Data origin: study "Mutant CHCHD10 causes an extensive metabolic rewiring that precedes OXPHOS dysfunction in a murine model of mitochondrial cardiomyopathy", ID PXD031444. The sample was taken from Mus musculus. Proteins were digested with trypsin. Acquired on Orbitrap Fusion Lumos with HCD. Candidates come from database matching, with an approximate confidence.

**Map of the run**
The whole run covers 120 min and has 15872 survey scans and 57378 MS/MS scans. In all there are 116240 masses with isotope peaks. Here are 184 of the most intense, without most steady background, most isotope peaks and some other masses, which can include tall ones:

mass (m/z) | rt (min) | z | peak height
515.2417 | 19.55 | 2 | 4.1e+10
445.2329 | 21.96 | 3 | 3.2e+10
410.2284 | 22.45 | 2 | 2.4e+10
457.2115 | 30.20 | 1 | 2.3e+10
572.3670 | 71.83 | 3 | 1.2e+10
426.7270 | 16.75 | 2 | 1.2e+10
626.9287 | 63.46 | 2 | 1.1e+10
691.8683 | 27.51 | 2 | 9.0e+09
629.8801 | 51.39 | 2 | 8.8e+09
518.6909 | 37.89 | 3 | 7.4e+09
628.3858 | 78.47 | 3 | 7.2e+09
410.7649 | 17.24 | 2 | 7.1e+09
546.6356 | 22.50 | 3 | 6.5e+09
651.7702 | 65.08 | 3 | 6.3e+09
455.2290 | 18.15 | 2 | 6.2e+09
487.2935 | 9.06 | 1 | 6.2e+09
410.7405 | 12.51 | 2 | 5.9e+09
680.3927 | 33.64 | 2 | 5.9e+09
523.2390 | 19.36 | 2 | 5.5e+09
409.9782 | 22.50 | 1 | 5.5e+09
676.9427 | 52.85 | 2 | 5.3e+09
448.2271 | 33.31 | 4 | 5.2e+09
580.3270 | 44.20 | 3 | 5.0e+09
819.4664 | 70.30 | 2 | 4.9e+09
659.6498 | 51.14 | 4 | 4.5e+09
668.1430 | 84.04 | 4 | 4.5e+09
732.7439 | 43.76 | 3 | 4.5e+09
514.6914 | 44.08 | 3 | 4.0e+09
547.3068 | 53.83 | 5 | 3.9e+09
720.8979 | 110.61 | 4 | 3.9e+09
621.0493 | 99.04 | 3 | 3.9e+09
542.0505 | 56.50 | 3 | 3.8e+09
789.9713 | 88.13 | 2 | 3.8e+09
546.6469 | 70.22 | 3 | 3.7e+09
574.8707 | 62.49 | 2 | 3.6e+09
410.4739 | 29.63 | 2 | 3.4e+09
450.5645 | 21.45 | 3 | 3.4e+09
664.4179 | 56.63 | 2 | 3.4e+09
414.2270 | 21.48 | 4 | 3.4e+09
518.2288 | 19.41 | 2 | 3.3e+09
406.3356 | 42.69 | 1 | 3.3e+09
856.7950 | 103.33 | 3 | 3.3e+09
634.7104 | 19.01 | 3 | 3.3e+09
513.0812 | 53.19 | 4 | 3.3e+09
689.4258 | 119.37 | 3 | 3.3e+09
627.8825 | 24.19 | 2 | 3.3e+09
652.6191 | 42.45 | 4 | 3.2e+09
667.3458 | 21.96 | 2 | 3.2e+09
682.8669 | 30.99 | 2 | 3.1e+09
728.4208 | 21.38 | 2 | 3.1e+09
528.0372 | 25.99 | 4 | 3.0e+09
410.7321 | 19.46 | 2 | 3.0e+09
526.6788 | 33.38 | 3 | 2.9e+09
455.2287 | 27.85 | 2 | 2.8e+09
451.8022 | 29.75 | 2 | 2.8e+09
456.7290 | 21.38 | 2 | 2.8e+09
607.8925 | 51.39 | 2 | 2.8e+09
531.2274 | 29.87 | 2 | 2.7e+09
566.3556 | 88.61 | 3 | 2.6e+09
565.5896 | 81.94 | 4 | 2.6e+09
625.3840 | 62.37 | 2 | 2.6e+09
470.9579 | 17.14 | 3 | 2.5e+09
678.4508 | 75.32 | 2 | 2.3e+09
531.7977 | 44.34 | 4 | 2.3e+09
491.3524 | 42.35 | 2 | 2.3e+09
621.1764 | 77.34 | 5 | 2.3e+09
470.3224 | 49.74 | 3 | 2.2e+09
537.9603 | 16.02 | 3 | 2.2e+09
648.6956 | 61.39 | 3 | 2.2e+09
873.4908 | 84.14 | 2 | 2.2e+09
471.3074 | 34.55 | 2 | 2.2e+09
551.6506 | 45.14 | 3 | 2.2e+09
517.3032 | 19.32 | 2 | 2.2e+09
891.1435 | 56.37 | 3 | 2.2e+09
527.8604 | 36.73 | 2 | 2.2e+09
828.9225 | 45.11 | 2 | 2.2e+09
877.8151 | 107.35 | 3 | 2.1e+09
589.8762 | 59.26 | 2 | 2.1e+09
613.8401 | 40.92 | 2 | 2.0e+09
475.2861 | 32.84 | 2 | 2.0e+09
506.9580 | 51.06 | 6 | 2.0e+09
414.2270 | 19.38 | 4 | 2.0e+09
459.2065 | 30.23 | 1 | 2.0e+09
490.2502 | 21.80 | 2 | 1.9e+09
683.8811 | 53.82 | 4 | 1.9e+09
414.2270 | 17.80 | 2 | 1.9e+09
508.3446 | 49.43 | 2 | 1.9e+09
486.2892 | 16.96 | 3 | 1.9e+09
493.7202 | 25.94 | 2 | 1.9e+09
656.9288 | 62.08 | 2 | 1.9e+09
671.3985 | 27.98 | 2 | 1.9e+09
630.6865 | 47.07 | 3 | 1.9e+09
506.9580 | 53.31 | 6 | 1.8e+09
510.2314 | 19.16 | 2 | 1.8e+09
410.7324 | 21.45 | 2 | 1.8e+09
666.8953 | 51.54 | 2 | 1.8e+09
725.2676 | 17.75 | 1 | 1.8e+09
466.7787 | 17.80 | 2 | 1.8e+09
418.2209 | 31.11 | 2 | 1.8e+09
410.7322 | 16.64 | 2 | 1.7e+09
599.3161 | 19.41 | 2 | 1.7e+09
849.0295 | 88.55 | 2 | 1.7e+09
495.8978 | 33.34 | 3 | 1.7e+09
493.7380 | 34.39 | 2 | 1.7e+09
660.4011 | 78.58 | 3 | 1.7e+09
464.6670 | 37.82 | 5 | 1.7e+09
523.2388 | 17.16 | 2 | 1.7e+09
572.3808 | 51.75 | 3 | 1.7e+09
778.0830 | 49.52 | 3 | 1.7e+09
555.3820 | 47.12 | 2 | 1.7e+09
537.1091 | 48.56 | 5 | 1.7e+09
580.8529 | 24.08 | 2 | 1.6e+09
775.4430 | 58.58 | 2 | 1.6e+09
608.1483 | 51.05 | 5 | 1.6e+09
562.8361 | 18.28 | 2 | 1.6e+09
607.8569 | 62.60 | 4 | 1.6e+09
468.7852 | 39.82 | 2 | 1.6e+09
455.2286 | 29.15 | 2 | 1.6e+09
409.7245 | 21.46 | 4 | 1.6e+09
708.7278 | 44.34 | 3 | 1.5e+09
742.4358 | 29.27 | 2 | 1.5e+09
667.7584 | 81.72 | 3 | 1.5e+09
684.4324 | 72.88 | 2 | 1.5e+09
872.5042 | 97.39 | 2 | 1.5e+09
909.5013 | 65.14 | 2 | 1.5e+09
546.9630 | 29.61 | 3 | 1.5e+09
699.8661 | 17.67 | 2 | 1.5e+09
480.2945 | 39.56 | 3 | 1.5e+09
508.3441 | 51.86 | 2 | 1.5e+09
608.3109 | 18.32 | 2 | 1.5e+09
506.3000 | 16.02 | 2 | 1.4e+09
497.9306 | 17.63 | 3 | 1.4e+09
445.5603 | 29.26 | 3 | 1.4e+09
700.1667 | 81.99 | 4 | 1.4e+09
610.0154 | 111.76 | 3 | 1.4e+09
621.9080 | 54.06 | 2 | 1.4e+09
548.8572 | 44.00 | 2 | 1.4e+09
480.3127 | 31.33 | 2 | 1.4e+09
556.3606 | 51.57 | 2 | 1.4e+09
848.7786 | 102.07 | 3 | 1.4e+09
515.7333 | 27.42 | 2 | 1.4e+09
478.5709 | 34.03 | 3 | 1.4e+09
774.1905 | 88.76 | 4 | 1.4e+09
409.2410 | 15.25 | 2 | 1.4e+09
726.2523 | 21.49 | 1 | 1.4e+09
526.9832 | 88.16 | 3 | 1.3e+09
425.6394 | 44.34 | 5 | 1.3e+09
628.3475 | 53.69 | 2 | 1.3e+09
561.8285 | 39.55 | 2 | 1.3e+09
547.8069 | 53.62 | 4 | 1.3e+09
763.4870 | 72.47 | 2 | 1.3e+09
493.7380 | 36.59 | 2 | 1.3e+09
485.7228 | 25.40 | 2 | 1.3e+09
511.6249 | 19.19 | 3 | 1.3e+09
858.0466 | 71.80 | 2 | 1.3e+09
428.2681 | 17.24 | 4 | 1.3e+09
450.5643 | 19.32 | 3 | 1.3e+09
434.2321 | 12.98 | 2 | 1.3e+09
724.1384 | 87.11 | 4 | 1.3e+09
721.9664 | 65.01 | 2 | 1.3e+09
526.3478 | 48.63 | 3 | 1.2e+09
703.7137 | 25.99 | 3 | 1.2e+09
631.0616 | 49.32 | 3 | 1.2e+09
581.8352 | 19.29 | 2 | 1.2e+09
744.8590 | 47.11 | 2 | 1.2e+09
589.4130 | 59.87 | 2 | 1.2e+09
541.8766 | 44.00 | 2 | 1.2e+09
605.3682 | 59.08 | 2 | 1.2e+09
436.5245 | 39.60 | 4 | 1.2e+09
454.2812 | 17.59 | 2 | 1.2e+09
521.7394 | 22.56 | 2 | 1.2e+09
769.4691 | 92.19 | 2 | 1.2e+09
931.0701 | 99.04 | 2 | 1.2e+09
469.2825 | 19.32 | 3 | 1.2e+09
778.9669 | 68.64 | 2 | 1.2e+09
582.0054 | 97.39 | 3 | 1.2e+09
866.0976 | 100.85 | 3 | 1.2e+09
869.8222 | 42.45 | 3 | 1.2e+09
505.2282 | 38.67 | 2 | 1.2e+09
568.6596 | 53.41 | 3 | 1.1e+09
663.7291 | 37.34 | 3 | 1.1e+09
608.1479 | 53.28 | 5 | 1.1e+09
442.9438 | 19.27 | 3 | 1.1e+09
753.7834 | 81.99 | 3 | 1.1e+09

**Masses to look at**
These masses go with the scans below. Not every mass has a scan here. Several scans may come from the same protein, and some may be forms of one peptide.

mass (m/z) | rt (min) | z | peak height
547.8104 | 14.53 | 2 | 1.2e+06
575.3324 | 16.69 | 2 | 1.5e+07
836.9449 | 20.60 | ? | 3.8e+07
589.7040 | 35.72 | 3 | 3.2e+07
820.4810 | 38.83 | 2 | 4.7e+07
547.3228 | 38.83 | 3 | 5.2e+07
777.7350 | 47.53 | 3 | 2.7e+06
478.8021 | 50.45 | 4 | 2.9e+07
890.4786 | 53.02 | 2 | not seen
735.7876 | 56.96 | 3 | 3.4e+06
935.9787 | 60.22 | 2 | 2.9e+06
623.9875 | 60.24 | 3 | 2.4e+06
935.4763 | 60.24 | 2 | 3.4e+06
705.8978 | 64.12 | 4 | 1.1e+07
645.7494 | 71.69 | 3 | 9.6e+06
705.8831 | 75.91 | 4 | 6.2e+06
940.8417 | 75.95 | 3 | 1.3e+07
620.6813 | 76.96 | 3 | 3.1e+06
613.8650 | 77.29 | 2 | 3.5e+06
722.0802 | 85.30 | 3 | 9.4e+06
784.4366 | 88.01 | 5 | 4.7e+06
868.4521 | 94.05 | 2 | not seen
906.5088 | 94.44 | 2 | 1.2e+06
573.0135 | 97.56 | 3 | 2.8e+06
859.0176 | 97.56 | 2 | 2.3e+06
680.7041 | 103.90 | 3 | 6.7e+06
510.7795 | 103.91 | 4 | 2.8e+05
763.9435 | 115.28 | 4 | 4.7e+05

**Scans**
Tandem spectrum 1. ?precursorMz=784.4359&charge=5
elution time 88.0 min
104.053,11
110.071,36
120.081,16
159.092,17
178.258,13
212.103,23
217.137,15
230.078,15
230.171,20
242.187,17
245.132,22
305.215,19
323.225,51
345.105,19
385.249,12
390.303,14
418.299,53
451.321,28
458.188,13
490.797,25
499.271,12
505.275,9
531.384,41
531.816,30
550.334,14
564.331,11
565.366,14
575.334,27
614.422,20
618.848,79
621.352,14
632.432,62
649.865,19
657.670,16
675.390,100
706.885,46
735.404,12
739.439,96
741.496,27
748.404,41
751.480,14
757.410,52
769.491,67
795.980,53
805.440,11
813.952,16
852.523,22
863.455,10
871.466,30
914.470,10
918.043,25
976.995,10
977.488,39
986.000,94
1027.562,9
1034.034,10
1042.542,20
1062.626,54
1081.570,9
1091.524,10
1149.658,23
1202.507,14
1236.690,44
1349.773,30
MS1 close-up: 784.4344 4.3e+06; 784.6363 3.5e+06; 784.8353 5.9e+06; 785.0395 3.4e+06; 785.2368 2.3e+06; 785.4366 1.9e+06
Peptide candidates:
  (+304.21)-IITHPNFNGNTLDNDIMLIK(+304.21)LSSPATLNSR	secure
Source protein: Trypsin (P00761, Sus scrofa), a common contaminant
Explained peaks:
104.053 → imm. M
110.071 → imm. H
120.081 → imm. F
212.103 → int(PN)
217.137 → int(IM-CO)
230.078 → int(DN)
245.132 → int(IM)
305.215 → whole tag
345.105 → int(DND)
385.249 → b4²⁺
390.303 → a1
418.299 → b1
458.188 → int(LDND)
490.797 → b6²⁺
531.384 → b2
564.331 → b7²⁺
614.422 → b3-H2O
621.352 → b8²⁺
632.432 → b3
649.865 → b9²⁺
706.885 → b10²⁺
739.439 → y11²⁺
741.496 → a4
748.404 → b11-H2O²⁺
751.480 → b4-H2O
757.410 → b11²⁺
769.491 → b4
795.980 → y12²⁺
805.440 → b12-NH3²⁺
813.952 → b12²⁺
852.523 → y13²⁺
871.466 → b13²⁺
914.470 → y9-H2O
918.043 → y14²⁺
976.995 → b15-H2O²⁺
977.488 → b15-NH3²⁺
986.000 → b15²⁺
1027.562 → y10-H2O
1034.034 → b16-NH3²⁺
1042.542 → b16²⁺

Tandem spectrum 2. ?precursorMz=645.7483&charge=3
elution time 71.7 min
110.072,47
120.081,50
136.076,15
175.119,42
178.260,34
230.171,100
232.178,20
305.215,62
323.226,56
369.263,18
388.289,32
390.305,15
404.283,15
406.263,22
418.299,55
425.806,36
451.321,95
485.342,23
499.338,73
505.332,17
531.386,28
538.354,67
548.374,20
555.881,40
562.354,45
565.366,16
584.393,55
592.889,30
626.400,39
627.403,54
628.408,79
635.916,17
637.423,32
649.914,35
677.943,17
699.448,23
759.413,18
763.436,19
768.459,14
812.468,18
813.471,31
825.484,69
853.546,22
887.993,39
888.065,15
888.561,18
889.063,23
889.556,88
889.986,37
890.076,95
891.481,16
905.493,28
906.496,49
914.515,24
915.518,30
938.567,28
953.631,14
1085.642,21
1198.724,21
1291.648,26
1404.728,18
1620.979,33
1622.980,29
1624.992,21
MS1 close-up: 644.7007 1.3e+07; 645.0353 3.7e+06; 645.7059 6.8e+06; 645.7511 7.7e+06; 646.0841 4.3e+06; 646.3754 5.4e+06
Peptide candidates:
  (+304.21)-K(+304.21)LFIGMVSK(+304.21)	secure
Source protein: Isoform 2 of CUGBP Elav-like family member 2 (Celf2, Q9Z0H4-2) (or a close relative)
Explained peaks:
120.081 → imm. F
305.215 → whole tag
369.263 → b1²⁺
425.806 → b2²⁺
451.321 → y1
499.338 → b3²⁺
538.354 → y2
555.881 → b4²⁺
584.393 → b5²⁺
637.423 → y3
649.914 → b6²⁺
699.448 → b7²⁺
768.459 → y4
825.484 → y5
938.567 → y6
1085.642 → y7
1198.724 → y8
Likely interfering peptide: (+304.21)-TVGIDDLTGEPLIQR, 3+, precursor 644.36. Ions: y1 175.119, b2 505.332, b3 562.354, y5 626.400, y7 812.468, b6 905.493

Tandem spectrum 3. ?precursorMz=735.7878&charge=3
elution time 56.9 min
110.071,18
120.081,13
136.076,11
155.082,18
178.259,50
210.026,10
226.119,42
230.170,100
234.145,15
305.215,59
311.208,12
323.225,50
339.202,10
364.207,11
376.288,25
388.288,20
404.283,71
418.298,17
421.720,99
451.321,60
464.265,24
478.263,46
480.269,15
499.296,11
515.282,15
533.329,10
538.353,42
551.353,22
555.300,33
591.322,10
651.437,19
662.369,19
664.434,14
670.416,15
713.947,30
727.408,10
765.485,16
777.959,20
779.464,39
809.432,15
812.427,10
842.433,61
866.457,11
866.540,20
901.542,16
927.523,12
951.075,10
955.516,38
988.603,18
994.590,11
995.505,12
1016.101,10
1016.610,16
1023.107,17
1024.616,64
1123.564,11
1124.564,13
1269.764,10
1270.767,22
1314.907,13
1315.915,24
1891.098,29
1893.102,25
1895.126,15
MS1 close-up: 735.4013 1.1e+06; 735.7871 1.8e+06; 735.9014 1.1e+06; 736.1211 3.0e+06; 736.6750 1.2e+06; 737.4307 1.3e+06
Peptide candidates:
  (+304.21)-VFIDK(+304.21)QTNLSK(+304.21)	secure
Source protein: Isoform 2 of CUGBP Elav-like family member 2 (Celf2, Q9Z0H4-2) (or a close relative)
Explained peaks:
120.081 → imm. F
305.215 → whole tag
376.288 → a1
404.283 → b1
451.321 → y1
538.353 → y2
551.353 → b2
651.437 → y3
664.434 → b3
670.416 → b6²⁺
713.947 → y7²⁺
765.485 → y4
777.959 → b8²⁺
779.464 → b4
901.542 → y10²⁺
994.590 → y6

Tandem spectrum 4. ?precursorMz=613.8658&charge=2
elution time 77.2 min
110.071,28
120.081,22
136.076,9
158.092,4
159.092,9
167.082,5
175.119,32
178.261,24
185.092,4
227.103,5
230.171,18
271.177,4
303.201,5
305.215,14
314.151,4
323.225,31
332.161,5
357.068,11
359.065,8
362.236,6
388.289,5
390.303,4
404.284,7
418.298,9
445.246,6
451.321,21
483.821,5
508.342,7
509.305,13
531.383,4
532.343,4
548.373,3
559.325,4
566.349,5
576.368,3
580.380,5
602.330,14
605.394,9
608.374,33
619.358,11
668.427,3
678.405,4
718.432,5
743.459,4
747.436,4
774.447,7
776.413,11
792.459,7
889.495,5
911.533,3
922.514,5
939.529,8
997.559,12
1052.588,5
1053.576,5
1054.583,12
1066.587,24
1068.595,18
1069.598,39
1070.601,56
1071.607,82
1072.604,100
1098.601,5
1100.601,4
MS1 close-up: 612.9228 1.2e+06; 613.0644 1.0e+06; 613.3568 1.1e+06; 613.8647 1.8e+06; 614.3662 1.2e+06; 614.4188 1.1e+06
Peptide candidates:
  (+304.21)-GFVPSFLR	secure
Source protein: Putative mitochondrial transporter UCP3 (Ucp3, P56501)
Explained peaks:
120.081 → imm. F
158.092 → y1-NH3
175.119 → y1
271.177 → y2-NH3
305.215 → whole tag
314.151 → int(PSF-H2O)
332.161 → int(PSF)
362.236 → b1
445.246 → int(PSFL)
509.305 → b2
580.380 → a3
602.330 → y5-NH3
608.374 → b3
619.358 → y5
718.432 → y6
774.447 → b5-H2O
792.459 → b5
911.533 → a6
939.529 → b6

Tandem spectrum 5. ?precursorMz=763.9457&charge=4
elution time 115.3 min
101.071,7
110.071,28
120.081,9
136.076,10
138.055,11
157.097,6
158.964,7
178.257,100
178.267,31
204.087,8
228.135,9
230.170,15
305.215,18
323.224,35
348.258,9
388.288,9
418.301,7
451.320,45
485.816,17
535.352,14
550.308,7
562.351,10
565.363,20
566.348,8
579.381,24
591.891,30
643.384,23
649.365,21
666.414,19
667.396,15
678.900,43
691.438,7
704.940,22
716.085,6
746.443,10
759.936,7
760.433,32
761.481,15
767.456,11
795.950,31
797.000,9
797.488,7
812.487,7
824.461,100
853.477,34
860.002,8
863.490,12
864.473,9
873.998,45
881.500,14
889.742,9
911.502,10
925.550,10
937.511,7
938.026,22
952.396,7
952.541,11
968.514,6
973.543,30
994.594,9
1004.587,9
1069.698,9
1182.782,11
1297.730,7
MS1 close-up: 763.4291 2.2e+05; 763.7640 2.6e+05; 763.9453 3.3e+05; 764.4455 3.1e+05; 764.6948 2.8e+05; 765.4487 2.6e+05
Peptide candidates:
  (+304.21)-GRLDVLVNNAYAGVQAILNTTNK(+304.21)	secure
Source protein: Dehydrogenase/reductase SDR family member 1 (Dhrs1, Q99L04)
Explained peaks:
101.071 → imm. Q
136.076 → imm. Y
157.097 → int(GV)
228.135 → int(VQ)
305.215 → whole tag
451.320 → y1
565.363 → y2
643.384 → b9²⁺
666.414 → y3
678.900 → b10²⁺
746.443 → b4
760.433 → b11²⁺
767.456 → y4
795.950 → b12²⁺
824.461 → b13²⁺
863.490 → y5-H2O
864.473 → y5-NH3
873.998 → b14²⁺
881.500 → y5
938.026 → b15²⁺
973.543 → b16²⁺
994.594 → y6

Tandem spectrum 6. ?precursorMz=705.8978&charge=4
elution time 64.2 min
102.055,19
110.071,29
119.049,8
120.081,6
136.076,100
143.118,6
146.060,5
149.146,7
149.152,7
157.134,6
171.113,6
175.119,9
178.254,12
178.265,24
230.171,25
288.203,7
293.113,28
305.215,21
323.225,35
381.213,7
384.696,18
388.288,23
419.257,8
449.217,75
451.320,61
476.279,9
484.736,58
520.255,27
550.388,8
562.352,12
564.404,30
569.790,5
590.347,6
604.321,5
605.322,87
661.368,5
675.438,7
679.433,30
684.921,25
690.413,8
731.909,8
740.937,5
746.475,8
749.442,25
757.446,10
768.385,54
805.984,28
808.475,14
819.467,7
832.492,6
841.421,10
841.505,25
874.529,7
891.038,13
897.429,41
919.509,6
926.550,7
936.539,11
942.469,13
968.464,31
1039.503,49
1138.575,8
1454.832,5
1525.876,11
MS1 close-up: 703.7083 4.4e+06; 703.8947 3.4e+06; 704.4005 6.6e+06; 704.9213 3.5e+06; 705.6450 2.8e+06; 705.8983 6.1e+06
Peptide candidates:
  (+304.21)-NGEYEAAVALEK(+304.21)QEDLK(+304.21) selected as M+1	secure
Source protein: Ankyrin repeat domain-containing protein 1 (Ankrd1, Q9CR42)
Explained peaks:
102.055 → imm. E
136.076 → imm. Y
143.118 → int(AV-CO)
171.113 → int(AV)
293.113 → int(EY)
305.215 → whole tag
419.257 → b1
451.320 → y1
476.279 → b2
562.352 → int(EK(+304.21))
564.404 → y2
605.322 → b3
675.438 → int(LEK(+304.21))
679.433 → y3
684.921 → y6²⁺
690.413 → int(EK(+304.21)Q)
746.475 → int(ALEK(+304.21))
749.442 → y7²⁺
768.385 → b4
805.984 → y8²⁺
808.475 → y4
832.492 → y9-H2O²⁺
841.505 → y9²⁺
891.038 → y10²⁺
897.429 → b5
919.509 → y5-NH3
926.550 → y11²⁺
936.539 → y5
968.464 → b6
1039.503 → b7
1138.575 → b8

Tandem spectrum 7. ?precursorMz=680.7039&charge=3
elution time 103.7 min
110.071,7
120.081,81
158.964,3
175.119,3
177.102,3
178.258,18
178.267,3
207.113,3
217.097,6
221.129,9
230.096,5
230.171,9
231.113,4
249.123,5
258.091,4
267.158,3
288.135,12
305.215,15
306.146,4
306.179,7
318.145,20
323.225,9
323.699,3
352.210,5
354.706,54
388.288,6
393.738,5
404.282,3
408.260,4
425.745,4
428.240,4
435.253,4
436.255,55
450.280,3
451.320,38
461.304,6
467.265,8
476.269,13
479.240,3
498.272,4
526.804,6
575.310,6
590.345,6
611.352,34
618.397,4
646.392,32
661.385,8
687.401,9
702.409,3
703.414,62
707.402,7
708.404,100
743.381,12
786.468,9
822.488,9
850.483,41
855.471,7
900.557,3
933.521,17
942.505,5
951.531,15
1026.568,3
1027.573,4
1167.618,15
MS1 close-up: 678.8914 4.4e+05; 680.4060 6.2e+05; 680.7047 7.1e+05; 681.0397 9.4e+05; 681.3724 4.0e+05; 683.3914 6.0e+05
Peptide candidates:
  (+304.21)-MPLGFTFSFPC(+57.02)K(+304.21)	secure
Source protein: Hexokinase-1 (Hk1, P17710)
Explained peaks:
120.081 → imm. F
221.129 → int(FT-CO)
230.096 → int(PC(+57.02)-CO)
231.113 → int(FT-H2O)
249.123 → int(FT)
258.091 → int(PC(+57.02))
288.135 → int(GFT-H2O)
305.215 → whole tag
306.146 → int(GFT)
306.179 → y2²⁺
354.706 → y3²⁺
408.260 → a1
428.240 → y4²⁺
436.255 → b1
451.320 → y1
611.352 → y2
618.397 → a3
646.392 → b3
703.414 → b4
708.404 → y3
822.488 → a5
850.483 → b5
855.471 → y4
933.521 → b6-H2O
942.505 → y5
951.531 → b6
1167.618 → b8-H2O

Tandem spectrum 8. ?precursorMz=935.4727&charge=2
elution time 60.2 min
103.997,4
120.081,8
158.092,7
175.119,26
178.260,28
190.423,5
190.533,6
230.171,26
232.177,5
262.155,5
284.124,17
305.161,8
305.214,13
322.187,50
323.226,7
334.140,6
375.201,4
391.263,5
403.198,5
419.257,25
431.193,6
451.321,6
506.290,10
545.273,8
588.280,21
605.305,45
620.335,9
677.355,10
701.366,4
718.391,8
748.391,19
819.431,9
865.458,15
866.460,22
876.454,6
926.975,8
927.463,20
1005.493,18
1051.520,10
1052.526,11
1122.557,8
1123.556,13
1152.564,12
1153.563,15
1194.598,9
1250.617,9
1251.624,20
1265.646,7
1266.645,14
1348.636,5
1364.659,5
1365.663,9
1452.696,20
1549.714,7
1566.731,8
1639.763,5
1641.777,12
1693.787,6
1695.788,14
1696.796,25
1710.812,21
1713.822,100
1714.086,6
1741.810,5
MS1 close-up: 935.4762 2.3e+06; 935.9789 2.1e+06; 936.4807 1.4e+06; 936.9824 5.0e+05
Peptide candidates:
  (+304.21)-NSNGAAGEFLPGEFR	secure
Source protein: Ankyrin repeat domain-containing protein 1 (Ankrd1, Q9CR42)
Explained peaks:
120.081 → imm. F
158.092 → y1-NH3
175.119 → y1
284.124 → int(PGE)
305.161 → y2-NH3
305.214 → whole tag
322.187 → y2
334.140 → int(GEF)
391.263 → a1
419.257 → b1
431.193 → int(PGEF)
506.290 → b2
588.280 → y5-NH3
605.305 → y5
620.335 → b3
677.355 → b4
701.366 → y6-NH3
718.391 → y6
748.391 → b5
819.431 → b6
865.458 → y7
876.454 → b7
1005.493 → b8
1051.520 → y9
1052.526 → y9 isotope
1122.557 → y10
1152.564 → b9
1153.563 → b9 isotope
1250.617 → y12
1265.646 → b10
1364.659 → y13

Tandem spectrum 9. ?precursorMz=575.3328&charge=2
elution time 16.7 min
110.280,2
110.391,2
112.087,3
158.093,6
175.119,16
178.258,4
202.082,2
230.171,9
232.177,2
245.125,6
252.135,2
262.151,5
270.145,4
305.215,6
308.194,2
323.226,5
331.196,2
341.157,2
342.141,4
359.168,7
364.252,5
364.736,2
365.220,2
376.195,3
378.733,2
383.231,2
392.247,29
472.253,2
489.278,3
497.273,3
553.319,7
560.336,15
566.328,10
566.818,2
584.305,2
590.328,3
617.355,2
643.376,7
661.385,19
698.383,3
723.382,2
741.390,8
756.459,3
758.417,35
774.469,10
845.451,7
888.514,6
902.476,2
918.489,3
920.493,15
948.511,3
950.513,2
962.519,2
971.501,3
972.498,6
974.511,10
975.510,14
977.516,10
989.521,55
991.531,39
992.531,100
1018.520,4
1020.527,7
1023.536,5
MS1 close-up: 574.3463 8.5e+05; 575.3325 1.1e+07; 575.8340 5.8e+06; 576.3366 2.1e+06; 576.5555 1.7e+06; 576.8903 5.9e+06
Peptide candidates:
  (+304.21)-SPATLNSR	secure
Source protein: Trypsin (P00761, Sus scrofa), a common contaminant
Explained peaks:
112.087 → imm. R-NH3
158.093 → y1-NH3
175.119 → y1
245.125 → y2-NH3
252.135 → int(PAT-H2O)
262.151 → y2
270.145 → int(PAT)
305.215 → whole tag
359.168 → y3-NH3
364.252 → a1
376.195 → y3
383.231 → int(PATL)
392.247 → b1
472.253 → y4-NH3
489.278 → y4
497.273 → int(PATLN)
560.336 → b3
566.328 → precursor-H2O²⁺
566.818 → precursor-NH3²⁺
584.305 → int(PATLNS)
590.328 → y5
643.376 → b4-H2O
661.385 → b4
741.390 → y7-NH3
756.459 → b5-H2O
758.417 → y7
774.469 → b5
888.514 → b6

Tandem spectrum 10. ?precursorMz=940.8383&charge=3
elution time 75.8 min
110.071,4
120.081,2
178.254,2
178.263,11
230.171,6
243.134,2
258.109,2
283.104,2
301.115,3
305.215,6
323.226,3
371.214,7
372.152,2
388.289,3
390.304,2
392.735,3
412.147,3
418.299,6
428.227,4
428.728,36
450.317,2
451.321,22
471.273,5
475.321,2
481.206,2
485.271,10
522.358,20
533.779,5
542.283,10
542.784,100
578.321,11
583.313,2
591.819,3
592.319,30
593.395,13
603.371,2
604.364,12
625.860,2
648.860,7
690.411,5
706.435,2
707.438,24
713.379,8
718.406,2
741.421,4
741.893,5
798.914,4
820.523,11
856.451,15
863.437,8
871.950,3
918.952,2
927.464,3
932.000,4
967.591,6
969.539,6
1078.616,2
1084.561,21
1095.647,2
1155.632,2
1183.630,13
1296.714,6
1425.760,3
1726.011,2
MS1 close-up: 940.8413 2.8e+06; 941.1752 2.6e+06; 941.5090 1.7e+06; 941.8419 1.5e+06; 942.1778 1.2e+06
Peptide candidates:
  (+304.21)-LGEHN(+0.98)IDVLEGNEQFINAAK(+304.21)	secure
Source protein: Trypsin (P00761, Sus scrofa), a common contaminant
Explained peaks:
110.071 → imm. H
120.081 → imm. F
243.134 → int(LE)
258.109 → int(EQ)
283.104 → int(EGN-H2O)
301.115 → int(EGN)
305.215 → whole tag
371.214 → b4²⁺
372.152 → int(NEQ)
390.304 → a1
418.299 → b1
428.728 → b5²⁺
451.321 → y1
475.321 → b2
481.206 → int(HN(+0.98)ID)
485.271 → b6²⁺
522.358 → y2
533.779 → b7-H2O²⁺
542.784 → b7²⁺
583.313 → b8-H2O²⁺
592.319 → b8²⁺
593.395 → y3
604.364 → b3
648.860 → b9²⁺
690.411 → y4-NH3
707.438 → y4
713.379 → b10²⁺
741.421 → b4
741.893 → b11²⁺
798.914 → b12²⁺
820.523 → y5
856.451 → b5
863.437 → b13²⁺
918.952 → b14-NH3²⁺
927.464 → b14²⁺
967.591 → y6
969.539 → b6
1078.616 → y7-NH3
1084.561 → b7
1095.647 → y7
1155.632 → a8
1183.630 → b8
1296.714 → b9
1425.760 → b10

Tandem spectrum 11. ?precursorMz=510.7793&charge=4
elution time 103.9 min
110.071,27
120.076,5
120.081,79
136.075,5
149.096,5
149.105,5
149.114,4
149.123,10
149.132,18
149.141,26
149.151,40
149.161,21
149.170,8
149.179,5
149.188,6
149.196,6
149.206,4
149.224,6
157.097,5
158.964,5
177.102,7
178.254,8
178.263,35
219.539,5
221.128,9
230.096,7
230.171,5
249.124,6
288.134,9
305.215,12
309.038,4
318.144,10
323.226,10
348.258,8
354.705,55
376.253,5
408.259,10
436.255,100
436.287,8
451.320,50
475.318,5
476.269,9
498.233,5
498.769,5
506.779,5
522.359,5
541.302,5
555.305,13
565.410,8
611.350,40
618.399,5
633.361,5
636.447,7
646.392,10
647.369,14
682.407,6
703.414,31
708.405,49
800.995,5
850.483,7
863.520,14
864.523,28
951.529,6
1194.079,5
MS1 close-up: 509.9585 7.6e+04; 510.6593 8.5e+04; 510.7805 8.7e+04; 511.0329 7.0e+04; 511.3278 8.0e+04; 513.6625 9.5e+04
The same neutral mass as scan 7, in a different charge state and at about the same time. Recurring here: that scan's b3, b4, b5, b6, y1, y2, y3 and y3²⁺.
Peptide candidates:
  (+304.21)-MPLGFTFSFPC(+57.02)K(+304.21)	secure
Source protein: Hexokinase-1 (Hk1, P17710)
Explained peaks:
120.081 → imm. F
221.128 → int(FT-CO)
249.124 → int(FT)
305.215 → whole tag
354.705 → y3²⁺
408.259 → a1
436.255 → b1
451.320 → y1
611.350 → y2
618.399 → a3
646.392 → b3
703.414 → b4
708.405 → y3
850.483 → b5
951.529 → b6

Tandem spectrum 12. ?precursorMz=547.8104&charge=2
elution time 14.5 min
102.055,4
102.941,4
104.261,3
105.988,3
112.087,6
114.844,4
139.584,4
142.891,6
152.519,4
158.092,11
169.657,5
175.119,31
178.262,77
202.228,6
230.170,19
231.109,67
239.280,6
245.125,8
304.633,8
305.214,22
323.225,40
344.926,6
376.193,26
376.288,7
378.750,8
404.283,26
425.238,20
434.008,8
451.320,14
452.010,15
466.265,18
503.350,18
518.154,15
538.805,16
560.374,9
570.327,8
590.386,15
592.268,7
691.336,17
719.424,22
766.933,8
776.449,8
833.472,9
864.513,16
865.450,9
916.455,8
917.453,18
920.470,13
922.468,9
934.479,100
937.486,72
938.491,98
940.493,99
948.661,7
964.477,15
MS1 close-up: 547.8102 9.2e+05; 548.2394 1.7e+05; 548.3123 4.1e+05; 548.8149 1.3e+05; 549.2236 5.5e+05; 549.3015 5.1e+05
Peptide candidates:
  (+304.21)-VVSENSR	secure
Source protein: Nuclear mitotic apparatus protein 1 (Numa1, E9Q7G0)
Explained peaks:
102.055 → imm. E
112.087 → imm. R-NH3
158.092 → y1-NH3
175.119 → y1
245.125 → y2-NH3
305.214 → whole tag
376.193 → y3
376.288 → a1
404.283 → b1
503.350 → b2
538.805 → precursor-H2O²⁺
590.386 → b3
592.268 → y5
691.336 → y6
719.424 → b4
833.472 → b5

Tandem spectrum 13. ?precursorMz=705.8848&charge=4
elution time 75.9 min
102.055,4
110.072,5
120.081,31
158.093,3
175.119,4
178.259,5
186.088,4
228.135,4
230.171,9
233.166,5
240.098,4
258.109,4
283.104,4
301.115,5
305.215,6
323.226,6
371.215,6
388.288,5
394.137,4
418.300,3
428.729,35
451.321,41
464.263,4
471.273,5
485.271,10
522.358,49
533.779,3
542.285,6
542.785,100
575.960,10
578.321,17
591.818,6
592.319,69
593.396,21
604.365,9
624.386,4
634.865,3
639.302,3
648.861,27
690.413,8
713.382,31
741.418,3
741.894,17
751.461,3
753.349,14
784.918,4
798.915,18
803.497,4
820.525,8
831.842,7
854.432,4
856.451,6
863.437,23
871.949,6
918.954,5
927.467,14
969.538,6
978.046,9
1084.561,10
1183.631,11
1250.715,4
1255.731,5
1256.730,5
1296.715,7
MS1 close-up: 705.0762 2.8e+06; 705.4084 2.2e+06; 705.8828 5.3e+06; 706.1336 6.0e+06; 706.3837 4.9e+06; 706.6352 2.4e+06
Same neutral mass as scan 10, in a different charge state and at about the same time. The peaks in common include that scan's b11²⁺, b12²⁺, b13²⁺, b14²⁺, y1, y2, y3 and y5.
Peptide candidates:
  (+304.21)-LGEHN(+0.98)IDVLEGNEQFINAAK(+304.21)	secure
Source protein: Trypsin (P00761, Sus scrofa), a common contaminant
Explained peaks:
102.055 → imm. E
110.072 → imm. H
120.081 → imm. F
158.093 → int(NA-CO)
186.088 → int(NA)
228.135 → int(IN)
240.098 → int(EQ-H2O)
258.109 → int(EQ)
283.104 → int(EGN-H2O)
301.115 → int(EGN)
305.215 → whole tag
371.215 → b4²⁺
418.300 → b1
428.729 → b5²⁺
451.321 → y1
485.271 → b6²⁺
522.358 → y2
533.779 → b7-H2O²⁺
542.785 → b7²⁺
592.319 → b8²⁺
593.396 → y3
604.365 → b3
648.861 → b9²⁺
690.413 → y4-NH3
713.382 → b10²⁺
741.418 → b4
741.894 → b11²⁺
798.915 → b12²⁺
803.497 → y5-NH3
820.525 → y5
854.432 → b13-H2O²⁺
856.451 → b5
863.437 → b13²⁺
918.954 → b14-NH3²⁺
927.467 → b14²⁺
969.538 → b6
1084.561 → b7
1183.631 → b8
1296.715 → b9

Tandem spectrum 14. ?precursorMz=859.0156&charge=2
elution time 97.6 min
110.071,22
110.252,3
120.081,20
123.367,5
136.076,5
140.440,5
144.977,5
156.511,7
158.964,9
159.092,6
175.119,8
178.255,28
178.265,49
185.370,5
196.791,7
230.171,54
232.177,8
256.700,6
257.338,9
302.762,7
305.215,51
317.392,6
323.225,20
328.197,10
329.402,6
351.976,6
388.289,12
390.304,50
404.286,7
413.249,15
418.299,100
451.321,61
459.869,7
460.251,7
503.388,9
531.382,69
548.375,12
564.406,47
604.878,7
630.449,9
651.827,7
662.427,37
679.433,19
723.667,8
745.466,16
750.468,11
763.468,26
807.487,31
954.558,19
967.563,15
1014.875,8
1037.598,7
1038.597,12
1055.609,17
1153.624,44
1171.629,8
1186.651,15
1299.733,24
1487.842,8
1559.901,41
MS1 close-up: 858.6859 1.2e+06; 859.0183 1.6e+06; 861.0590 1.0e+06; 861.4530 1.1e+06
Peptide candidates:
  (+304.21)-LLMTFGADLK(+304.21)	secure
Source protein: Ankyrin repeat domain-containing protein 1 (Ankrd1, Q9CR42)
Explained peaks:
120.081 → imm. F
305.215 → whole tag
390.304 → a1
418.299 → b1
451.321 → y1
503.388 → a2
531.382 → b2
564.406 → y2
662.427 → b3
679.433 → y3
745.466 → b4-H2O
750.468 → y4
763.468 → b4
807.487 → y5
954.558 → y6
967.563 → b6
1037.598 → y7-H2O
1038.597 → b7
1055.609 → y7
1153.624 → b8
1186.651 → y8
1299.733 → y9

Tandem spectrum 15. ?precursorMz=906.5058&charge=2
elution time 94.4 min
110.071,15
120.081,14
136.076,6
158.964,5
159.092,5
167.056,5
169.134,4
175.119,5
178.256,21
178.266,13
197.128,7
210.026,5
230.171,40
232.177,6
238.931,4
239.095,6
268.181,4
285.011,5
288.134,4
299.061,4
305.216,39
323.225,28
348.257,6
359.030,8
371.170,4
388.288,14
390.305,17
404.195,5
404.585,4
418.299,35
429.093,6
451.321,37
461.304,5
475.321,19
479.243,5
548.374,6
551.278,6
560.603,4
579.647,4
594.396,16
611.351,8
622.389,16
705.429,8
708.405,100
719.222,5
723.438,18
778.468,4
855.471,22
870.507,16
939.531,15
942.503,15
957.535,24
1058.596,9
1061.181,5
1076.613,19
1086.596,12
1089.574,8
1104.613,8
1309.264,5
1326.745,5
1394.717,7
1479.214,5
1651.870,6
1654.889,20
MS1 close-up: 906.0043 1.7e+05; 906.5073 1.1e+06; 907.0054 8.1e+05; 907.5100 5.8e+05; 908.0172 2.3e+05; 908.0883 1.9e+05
Against scan 11, the neutral mass is about 228.09 Da lighter. Shared peaks include scan 11's y1, y2 and y3. Moved by the same mass: scan 11's b3 to 418.299 (b1 here), b4 to 475.321 (b2 here), b5 to 622.389 (b3 here), b6 to 723.438 (b4 here).
Peptide candidates:
  (+304.21)-LGFTFSFPC(+57.02)K(+304.21)	secure
Source protein: Hexokinase-1 (Hk1, P17710) (or a close relative)
Explained peaks:
120.081 → imm. F
305.216 → whole tag
390.305 → a1
418.299 → b1
451.321 → y1
475.321 → b2
594.396 → a3
611.351 → y2
622.389 → b3
705.429 → b4-H2O
708.405 → y3
723.438 → b4
855.471 → y4
870.507 → b5
939.531 → b6-H2O
942.503 → y5
957.535 → b6
1076.613 → a7
1086.596 → b7-H2O
1089.574 → y6
1104.613 → b7
1394.717 → y9

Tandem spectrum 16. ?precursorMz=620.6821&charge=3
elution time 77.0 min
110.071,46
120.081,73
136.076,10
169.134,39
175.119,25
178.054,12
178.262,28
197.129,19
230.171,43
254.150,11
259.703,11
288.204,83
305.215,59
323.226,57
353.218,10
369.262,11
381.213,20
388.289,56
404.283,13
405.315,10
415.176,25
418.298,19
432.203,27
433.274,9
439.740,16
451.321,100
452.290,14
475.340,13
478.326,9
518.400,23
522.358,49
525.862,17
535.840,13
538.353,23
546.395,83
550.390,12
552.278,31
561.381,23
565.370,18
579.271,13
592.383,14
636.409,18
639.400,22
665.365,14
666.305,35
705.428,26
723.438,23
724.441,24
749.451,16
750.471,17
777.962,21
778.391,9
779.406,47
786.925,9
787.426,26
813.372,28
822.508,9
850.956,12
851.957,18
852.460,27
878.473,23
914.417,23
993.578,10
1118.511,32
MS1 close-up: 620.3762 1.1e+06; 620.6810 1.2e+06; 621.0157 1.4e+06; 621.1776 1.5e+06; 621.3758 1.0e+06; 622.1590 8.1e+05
Peptide candidates:
  K(+304.21)LPVGFTFSFPC(+57.02)R	probable
Source protein: Hexokinase-1 (Hk1, P17710)
Explained peaks:
120.081 → imm. F
175.119 → y1
254.150 → int(PVG)
305.215 → whole tag
405.315 → a1
415.176 → y3-NH3
432.203 → y3
518.400 → a2
546.395 → b2
579.271 → y4
666.305 → y5
813.372 → y6
914.417 → y7
1118.511 → y9

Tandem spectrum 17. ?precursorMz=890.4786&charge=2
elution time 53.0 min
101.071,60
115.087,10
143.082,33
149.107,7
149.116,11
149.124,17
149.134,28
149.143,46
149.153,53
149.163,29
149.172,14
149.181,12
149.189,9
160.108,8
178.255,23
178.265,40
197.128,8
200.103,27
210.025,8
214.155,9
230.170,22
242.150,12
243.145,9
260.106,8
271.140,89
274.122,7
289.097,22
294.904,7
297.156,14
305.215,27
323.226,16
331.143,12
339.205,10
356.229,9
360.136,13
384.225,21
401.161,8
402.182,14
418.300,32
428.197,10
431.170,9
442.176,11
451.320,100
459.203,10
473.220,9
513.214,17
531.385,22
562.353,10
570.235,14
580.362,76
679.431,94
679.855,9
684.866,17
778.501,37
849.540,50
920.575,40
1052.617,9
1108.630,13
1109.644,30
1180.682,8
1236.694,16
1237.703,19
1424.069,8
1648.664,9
Peptide candidates:
  AAQLC(+57.02)GAGMAAVVEK(+304.21)	secure
Source protein: Hexokinase-1 (Hk1, P17710)
Explained peaks:
101.071 → imm. Q
115.087 → a2
143.082 → b2
200.103 → int(AQ)
214.155 → int(QL-CO)
242.150 → int(QL)
243.145 → a3
260.106 → int(AGM)
271.140 → b3
274.122 → int(LC(+57.02))
289.097 → int(C(+57.02)GA)
305.215 → whole tag
331.143 → int(LC(+57.02)G)
356.229 → a4
384.225 → b4
402.182 → int(QLC(+57.02))
451.320 → y1
459.203 → int(QLC(+57.02)G)
473.220 → int(AQLC(+57.02))
562.353 → y2-H2O
580.362 → y2
679.431 → y3
778.501 → y4
849.540 → y5
920.575 → y6
1108.630 → y8
1236.694 → y10
1237.703 → y10 isotope

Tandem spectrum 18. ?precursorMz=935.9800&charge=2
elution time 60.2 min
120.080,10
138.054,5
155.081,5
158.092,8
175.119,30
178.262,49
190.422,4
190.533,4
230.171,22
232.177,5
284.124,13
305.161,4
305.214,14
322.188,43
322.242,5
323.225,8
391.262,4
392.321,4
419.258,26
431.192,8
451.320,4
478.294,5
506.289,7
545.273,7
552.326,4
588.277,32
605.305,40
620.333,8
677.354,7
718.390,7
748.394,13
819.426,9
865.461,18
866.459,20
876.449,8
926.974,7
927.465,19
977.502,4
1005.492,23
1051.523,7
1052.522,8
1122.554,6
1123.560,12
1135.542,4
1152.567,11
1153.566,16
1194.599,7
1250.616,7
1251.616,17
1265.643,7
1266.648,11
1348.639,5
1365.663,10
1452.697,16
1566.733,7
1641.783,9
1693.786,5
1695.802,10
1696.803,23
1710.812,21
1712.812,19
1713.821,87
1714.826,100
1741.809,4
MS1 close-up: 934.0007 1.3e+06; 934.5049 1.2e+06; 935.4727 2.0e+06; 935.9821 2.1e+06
Peptide candidates:
  (+304.21)-NSNGAAGEFLPGEFR selected as M+1	secure
Source protein: Ankyrin repeat domain-containing protein 1 (Ankrd1, Q9CR42)
Explained peaks:
120.080 → imm. F
158.092 → y1-NH3
175.119 → y1
284.124 → int(PGE)
305.161 → y2-NH3
305.214 → whole tag
322.188 → y2
391.262 → a1
419.258 → b1
431.192 → int(PGEF)
478.294 → a2
506.289 → b2
588.277 → y5-NH3
605.305 → y5
620.333 → b3
677.354 → b4
718.390 → y6
748.394 → b5
819.426 → b6
865.461 → y7
866.459 → y7 isotope
876.449 → b7
977.502 → a8
1005.492 → b8
1051.523 → y9
1052.522 → y9 isotope
1122.554 → y10
1123.560 → y10 isotope
1135.542 → b9-NH3
1152.567 → b9
1153.566 → b9 isotope
1250.616 → y12
1251.616 → y12 isotope
1265.643 → b10
1266.648 → b10 isotope

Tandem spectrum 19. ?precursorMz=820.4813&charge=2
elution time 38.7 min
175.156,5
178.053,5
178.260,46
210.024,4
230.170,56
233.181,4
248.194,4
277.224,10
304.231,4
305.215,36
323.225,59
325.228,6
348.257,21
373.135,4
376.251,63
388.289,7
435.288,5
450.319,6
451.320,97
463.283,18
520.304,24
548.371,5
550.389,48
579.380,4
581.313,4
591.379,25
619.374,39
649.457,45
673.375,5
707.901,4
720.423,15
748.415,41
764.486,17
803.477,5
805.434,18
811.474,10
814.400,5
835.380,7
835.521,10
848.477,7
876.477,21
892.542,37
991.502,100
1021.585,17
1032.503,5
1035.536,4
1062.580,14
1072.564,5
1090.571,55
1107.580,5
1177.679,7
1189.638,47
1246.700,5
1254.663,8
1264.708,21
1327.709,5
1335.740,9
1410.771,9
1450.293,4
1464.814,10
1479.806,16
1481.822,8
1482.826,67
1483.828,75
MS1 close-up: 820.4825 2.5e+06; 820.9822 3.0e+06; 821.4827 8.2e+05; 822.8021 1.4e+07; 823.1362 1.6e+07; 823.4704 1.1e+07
Peptide candidates:
  (+304.21)-ASGVEGADVVK(+304.21)	secure
Source protein: Hexokinase-1 (Hk1, P17710)
Explained peaks:
305.215 → whole tag
348.257 → a1
373.135 → int(EGAD)
376.251 → b1
435.288 → a2
451.320 → y1
463.283 → b2
520.304 → b3
550.389 → y2
591.379 → a4
619.374 → b4
649.457 → y3
720.423 → a5
748.415 → b5
764.486 → y4
805.434 → b6
811.474 → precursor-H2O²⁺
835.521 → y5
848.477 → a7
876.477 → b7
892.542 → y6
991.502 → b8
1021.585 → y7
1062.580 → a9
1072.564 → b9-H2O
1090.571 → b9
1177.679 → y9
1189.638 → b10
1246.700 → y10-H2O
1264.708 → y10

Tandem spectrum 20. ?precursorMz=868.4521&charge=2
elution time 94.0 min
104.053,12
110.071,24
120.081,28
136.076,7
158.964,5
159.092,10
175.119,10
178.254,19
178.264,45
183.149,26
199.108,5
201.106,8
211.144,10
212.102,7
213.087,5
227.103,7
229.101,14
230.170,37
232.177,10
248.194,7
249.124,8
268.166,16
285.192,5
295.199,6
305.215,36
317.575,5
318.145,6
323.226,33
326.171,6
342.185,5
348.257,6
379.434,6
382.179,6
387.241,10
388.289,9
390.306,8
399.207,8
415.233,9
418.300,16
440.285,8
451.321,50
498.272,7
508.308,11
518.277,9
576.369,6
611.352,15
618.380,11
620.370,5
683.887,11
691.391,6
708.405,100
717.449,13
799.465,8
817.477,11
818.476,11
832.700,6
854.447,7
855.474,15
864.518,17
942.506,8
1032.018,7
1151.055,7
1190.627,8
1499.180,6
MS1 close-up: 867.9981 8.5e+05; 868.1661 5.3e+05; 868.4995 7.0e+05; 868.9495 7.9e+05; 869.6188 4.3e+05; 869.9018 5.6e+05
Compared with scan 11, the neutral mass is about 304.20 Da lighter. Shared peaks include scan 11's y1, y2 and y3. Moved by the same mass: scan 11's b3 to 342.185, b4 to 399.207.
Peptide candidates:
  MPLGFTFSFPC(+57.02)K(+304.21)	secure
Source protein: Hexokinase-1 (Hk1, P17710)
Explained peaks:
104.053 → imm. M
120.081 → imm. F
201.106 → a2
229.101 → b2
268.166 → int(PLG)
305.215 → whole tag
342.185 → b3
382.179 → int(FSF)
399.207 → b4
415.233 → int(PLGF)
451.321 → y1
611.352 → y2
708.405 → y3
855.474 → y4
942.506 → y5
1190.627 → y7

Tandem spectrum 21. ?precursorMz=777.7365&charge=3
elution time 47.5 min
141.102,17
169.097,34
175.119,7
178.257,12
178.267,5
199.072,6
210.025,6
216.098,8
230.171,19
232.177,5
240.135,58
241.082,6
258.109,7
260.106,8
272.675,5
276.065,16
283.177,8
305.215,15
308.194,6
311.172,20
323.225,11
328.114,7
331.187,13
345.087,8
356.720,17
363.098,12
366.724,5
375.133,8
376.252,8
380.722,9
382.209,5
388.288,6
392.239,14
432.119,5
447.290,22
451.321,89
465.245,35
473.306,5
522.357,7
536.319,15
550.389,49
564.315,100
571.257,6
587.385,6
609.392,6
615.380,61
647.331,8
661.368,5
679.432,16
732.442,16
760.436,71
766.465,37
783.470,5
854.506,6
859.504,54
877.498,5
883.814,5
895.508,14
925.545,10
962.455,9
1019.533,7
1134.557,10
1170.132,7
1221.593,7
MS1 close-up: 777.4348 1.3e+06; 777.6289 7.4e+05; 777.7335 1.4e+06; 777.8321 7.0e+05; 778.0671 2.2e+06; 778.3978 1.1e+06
Peptide candidates:
  (+304.21)-C(+57.02)VPVVC(+57.02)DSSQESEVK(+304.21)	secure
Source protein: Dehydrogenase/reductase SDR family member 1 (Dhrs1, Q99L04)
Explained peaks:
216.098 → int(SQ)
258.109 → int(QE)
260.106 → int(VC(+57.02))
276.065 → int(C(+57.02)D)
305.215 → whole tag
345.087 → int(C(+57.02)DS-H2O)
363.098 → int(C(+57.02)DS)
375.133 → int(VC(+57.02)D)
451.321 → y1
465.245 → b1
536.319 → a2
550.389 → y2
564.315 → b2
571.257 → int(PVVC(+57.02)D)
661.368 → b3
679.432 → y3
732.442 → a4
760.436 → b4
766.465 → y4
859.504 → b5
877.498 → y5-H2O
895.508 → y5
1019.533 → b6
1134.557 → b7
1221.593 → b8

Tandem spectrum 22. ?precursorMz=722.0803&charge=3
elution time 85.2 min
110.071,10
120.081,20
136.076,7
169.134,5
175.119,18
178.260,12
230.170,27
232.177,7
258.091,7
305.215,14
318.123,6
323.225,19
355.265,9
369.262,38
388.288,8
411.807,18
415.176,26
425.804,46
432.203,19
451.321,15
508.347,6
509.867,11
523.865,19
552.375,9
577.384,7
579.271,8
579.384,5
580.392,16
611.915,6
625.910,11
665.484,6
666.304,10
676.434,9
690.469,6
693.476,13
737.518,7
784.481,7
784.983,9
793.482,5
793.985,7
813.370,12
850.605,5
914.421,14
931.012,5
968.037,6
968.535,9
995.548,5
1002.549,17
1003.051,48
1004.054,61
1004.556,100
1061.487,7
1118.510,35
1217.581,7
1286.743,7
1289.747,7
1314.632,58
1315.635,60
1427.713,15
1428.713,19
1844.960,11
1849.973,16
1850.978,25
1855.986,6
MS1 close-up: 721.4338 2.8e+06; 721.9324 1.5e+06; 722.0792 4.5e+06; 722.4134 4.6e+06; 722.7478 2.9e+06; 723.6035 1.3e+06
Relative to scan 16, the neutral mass is about 304.19 Da heavier. Shared peaks include that scan's y1, y3, y4, y5, y6, y7 and y9. Shifted by that mass: scan 16's b2 to 850.605.
Peptide candidates:
  (+304.21)-K(+304.21)LPVGFTFSFPC(+57.02)R	secure
Source protein: Hexokinase-1 (Hk1, P17710)
Explained peaks:
120.081 → imm. F
175.119 → y1
258.091 → int(PC(+57.02))
305.215 → whole tag
318.123 → y2-NH3
369.262 → b1²⁺
415.176 → y3-NH3
425.804 → b2²⁺
432.203 → y3
523.865 → b4²⁺
552.375 → b5²⁺
579.271 → y4
625.910 → b6²⁺
666.304 → y5
676.434 → b7²⁺
737.518 → b1
784.481 → b9-H2O²⁺
784.983 → b9-H2O²⁺ isotope
793.482 → b9²⁺
793.985 → b9²⁺ isotope
813.370 → y6
850.605 → b2
914.421 → y7
1061.487 → y8
1118.510 → y9
1217.581 → y10
1314.632 → y11
1315.635 → y11 isotope
1427.713 → y12
1428.713 → y12 isotope

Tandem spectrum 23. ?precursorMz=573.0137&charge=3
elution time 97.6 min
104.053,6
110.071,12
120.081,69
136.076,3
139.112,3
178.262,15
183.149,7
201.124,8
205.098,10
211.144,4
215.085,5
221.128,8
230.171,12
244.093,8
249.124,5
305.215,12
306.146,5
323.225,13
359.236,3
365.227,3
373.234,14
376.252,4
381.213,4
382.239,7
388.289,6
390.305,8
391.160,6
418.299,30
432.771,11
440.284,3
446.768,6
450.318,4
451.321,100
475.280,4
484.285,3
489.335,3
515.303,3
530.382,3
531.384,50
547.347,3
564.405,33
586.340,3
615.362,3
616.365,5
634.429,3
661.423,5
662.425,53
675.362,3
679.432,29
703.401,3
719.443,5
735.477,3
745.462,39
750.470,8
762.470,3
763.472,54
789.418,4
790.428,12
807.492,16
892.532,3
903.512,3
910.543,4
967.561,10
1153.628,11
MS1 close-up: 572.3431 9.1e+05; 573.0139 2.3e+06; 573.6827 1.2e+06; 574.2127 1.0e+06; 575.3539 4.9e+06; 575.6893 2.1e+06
Same neutral mass as scan 14, at another charge and at about the same time. Recurring here: scan 14's b4, b6, b8, y1, y2, y3, y4 and y5.
Peptide candidates:
  (+304.21)-LLMTFGADLK(+304.21)	secure
Source protein: Ankyrin repeat domain-containing protein 1 (Ankrd1, Q9CR42)
Explained peaks:
104.053 → imm. M
120.081 → imm. F
205.098 → int(FG)
221.128 → int(TF-CO)
244.093 → int(GAD)
249.124 → int(TF)
305.215 → whole tag
306.146 → int(TFG)
390.305 → a1
391.160 → int(FGAD)
418.299 → b1
451.321 → y1
531.384 → b2
564.405 → y2
634.429 → a3
661.423 → y3-H2O
662.425 → b3
679.432 → y3
735.477 → a4
745.462 → b4-H2O
750.470 → y4
763.472 → b4
807.492 → y5
892.532 → b5-H2O
910.543 → b5
967.561 → b6
1153.628 → b8

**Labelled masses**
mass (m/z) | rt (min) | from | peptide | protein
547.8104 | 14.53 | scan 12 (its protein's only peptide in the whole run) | (+304.21)-VVSENSR | Numa1 (rests on one peptide)
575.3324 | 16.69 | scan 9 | (+304.21)-SPATLNSR | Trypsin (P00761) of Sus scrofa, a contaminant
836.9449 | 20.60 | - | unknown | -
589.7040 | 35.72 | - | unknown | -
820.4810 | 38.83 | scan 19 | (+304.21)-ASGVEGADVVK(+304.21) | Hk1
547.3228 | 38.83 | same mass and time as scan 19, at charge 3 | (+304.21)-ASGVEGADVVK(+304.21) | Hk1
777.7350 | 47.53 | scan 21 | (+304.21)-C(+57.02)VPVVC(+57.02)DSSQESEVK(+304.21) | Dhrs1
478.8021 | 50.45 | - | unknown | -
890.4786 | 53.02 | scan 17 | AAQLC(+57.02)GAGMAAVVEK(+304.21) | Hk1
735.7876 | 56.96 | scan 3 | (+304.21)-VFIDK(+304.21)QTNLSK(+304.21) | Celf2 (or a close relative)
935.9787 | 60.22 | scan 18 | (+304.21)-NSNGAAGEFLPGEFR selected as M+1 | Ankrd1
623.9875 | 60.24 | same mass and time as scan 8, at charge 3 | (+304.21)-NSNGAAGEFLPGEFR | Ankrd1
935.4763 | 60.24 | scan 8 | (+304.21)-NSNGAAGEFLPGEFR | Ankrd1
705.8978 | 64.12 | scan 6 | (+304.21)-NGEYEAAVALEK(+304.21)QEDLK(+304.21) selected as M+1 | Ankrd1
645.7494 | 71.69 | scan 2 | (+304.21)-K(+304.21)LFIGMVSK(+304.21) | Celf2 (or a close relative)
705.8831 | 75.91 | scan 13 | (+304.21)-LGEHN(+0.98)IDVLEGNEQFINAAK(+304.21) | Trypsin (P00761) of Sus scrofa, a contaminant
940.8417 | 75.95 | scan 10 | (+304.21)-LGEHN(+0.98)IDVLEGNEQFINAAK(+304.21) | Trypsin (P00761) of Sus scrofa, a contaminant
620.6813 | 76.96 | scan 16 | K(+304.21)LPVGFTFSFPC(+57.02)R | Hk1
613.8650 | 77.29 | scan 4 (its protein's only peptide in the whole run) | (+304.21)-GFVPSFLR | Ucp3 (rests on one peptide)
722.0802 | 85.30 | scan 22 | (+304.21)-K(+304.21)LPVGFTFSFPC(+57.02)R | Hk1
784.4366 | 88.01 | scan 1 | (+304.21)-IITHPNFNGNTLDNDIMLIK(+304.21)LSSPATLNSR | Trypsin (P00761) of Sus scrofa, a contaminant
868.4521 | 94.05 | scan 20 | MPLGFTFSFPC(+57.02)K(+304.21) | Hk1
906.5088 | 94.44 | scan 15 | (+304.21)-LGFTFSFPC(+57.02)K(+304.21) | Hk1 (or a close relative)
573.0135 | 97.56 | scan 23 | (+304.21)-LLMTFGADLK(+304.21) | Ankrd1
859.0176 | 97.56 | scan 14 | (+304.21)-LLMTFGADLK(+304.21) | Ankrd1
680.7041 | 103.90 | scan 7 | (+304.21)-MPLGFTFSFPC(+57.02)K(+304.21) | Hk1
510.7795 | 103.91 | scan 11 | (+304.21)-MPLGFTFSFPC(+57.02)K(+304.21) | Hk1
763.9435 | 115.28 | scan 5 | (+304.21)-GRLDVLVNNAYAGVQAILNTTNK(+304.21) | Dhrs1

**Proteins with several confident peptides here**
- Scans 1, 9, 10 and 13: 3 peptides of Trypsin (P00761, Sus scrofa), a common contaminant. These scans cover residues 58-107 of its 231 residues.
- Scans 2 and 3: 2 peptides of Isoform 2 of CUGBP Elav-like family member 2 (Celf2, Q9Z0H4-2). These scans cover residues 145-153 and 466-476 of its 520 residues. Each could also come from a close relative.
- Scans 5 and 21: 2 peptides of Dehydrogenase/reductase SDR family member 1 (Dhrs1, Q99L04). These scans cover residues 58-72 and 84-106 of its 313 residues.
- Scans 6, 8, 14, 18 and 23: 3 peptides of Ankyrin repeat domain-containing protein 1 (Ankrd1, Q9CR42). These scans cover residues 15-46 and 270-279 of its 319 residues.
- Scans 7, 11, 15, 16, 17, 19, 20 and 22: 5 peptides of Hexokinase-1 (Hk1, P17710). These scans cover residues 203-215, 233-243, 652-663 and 886-900 of its 974 residues. 1 of the peptides could also come from a close relative.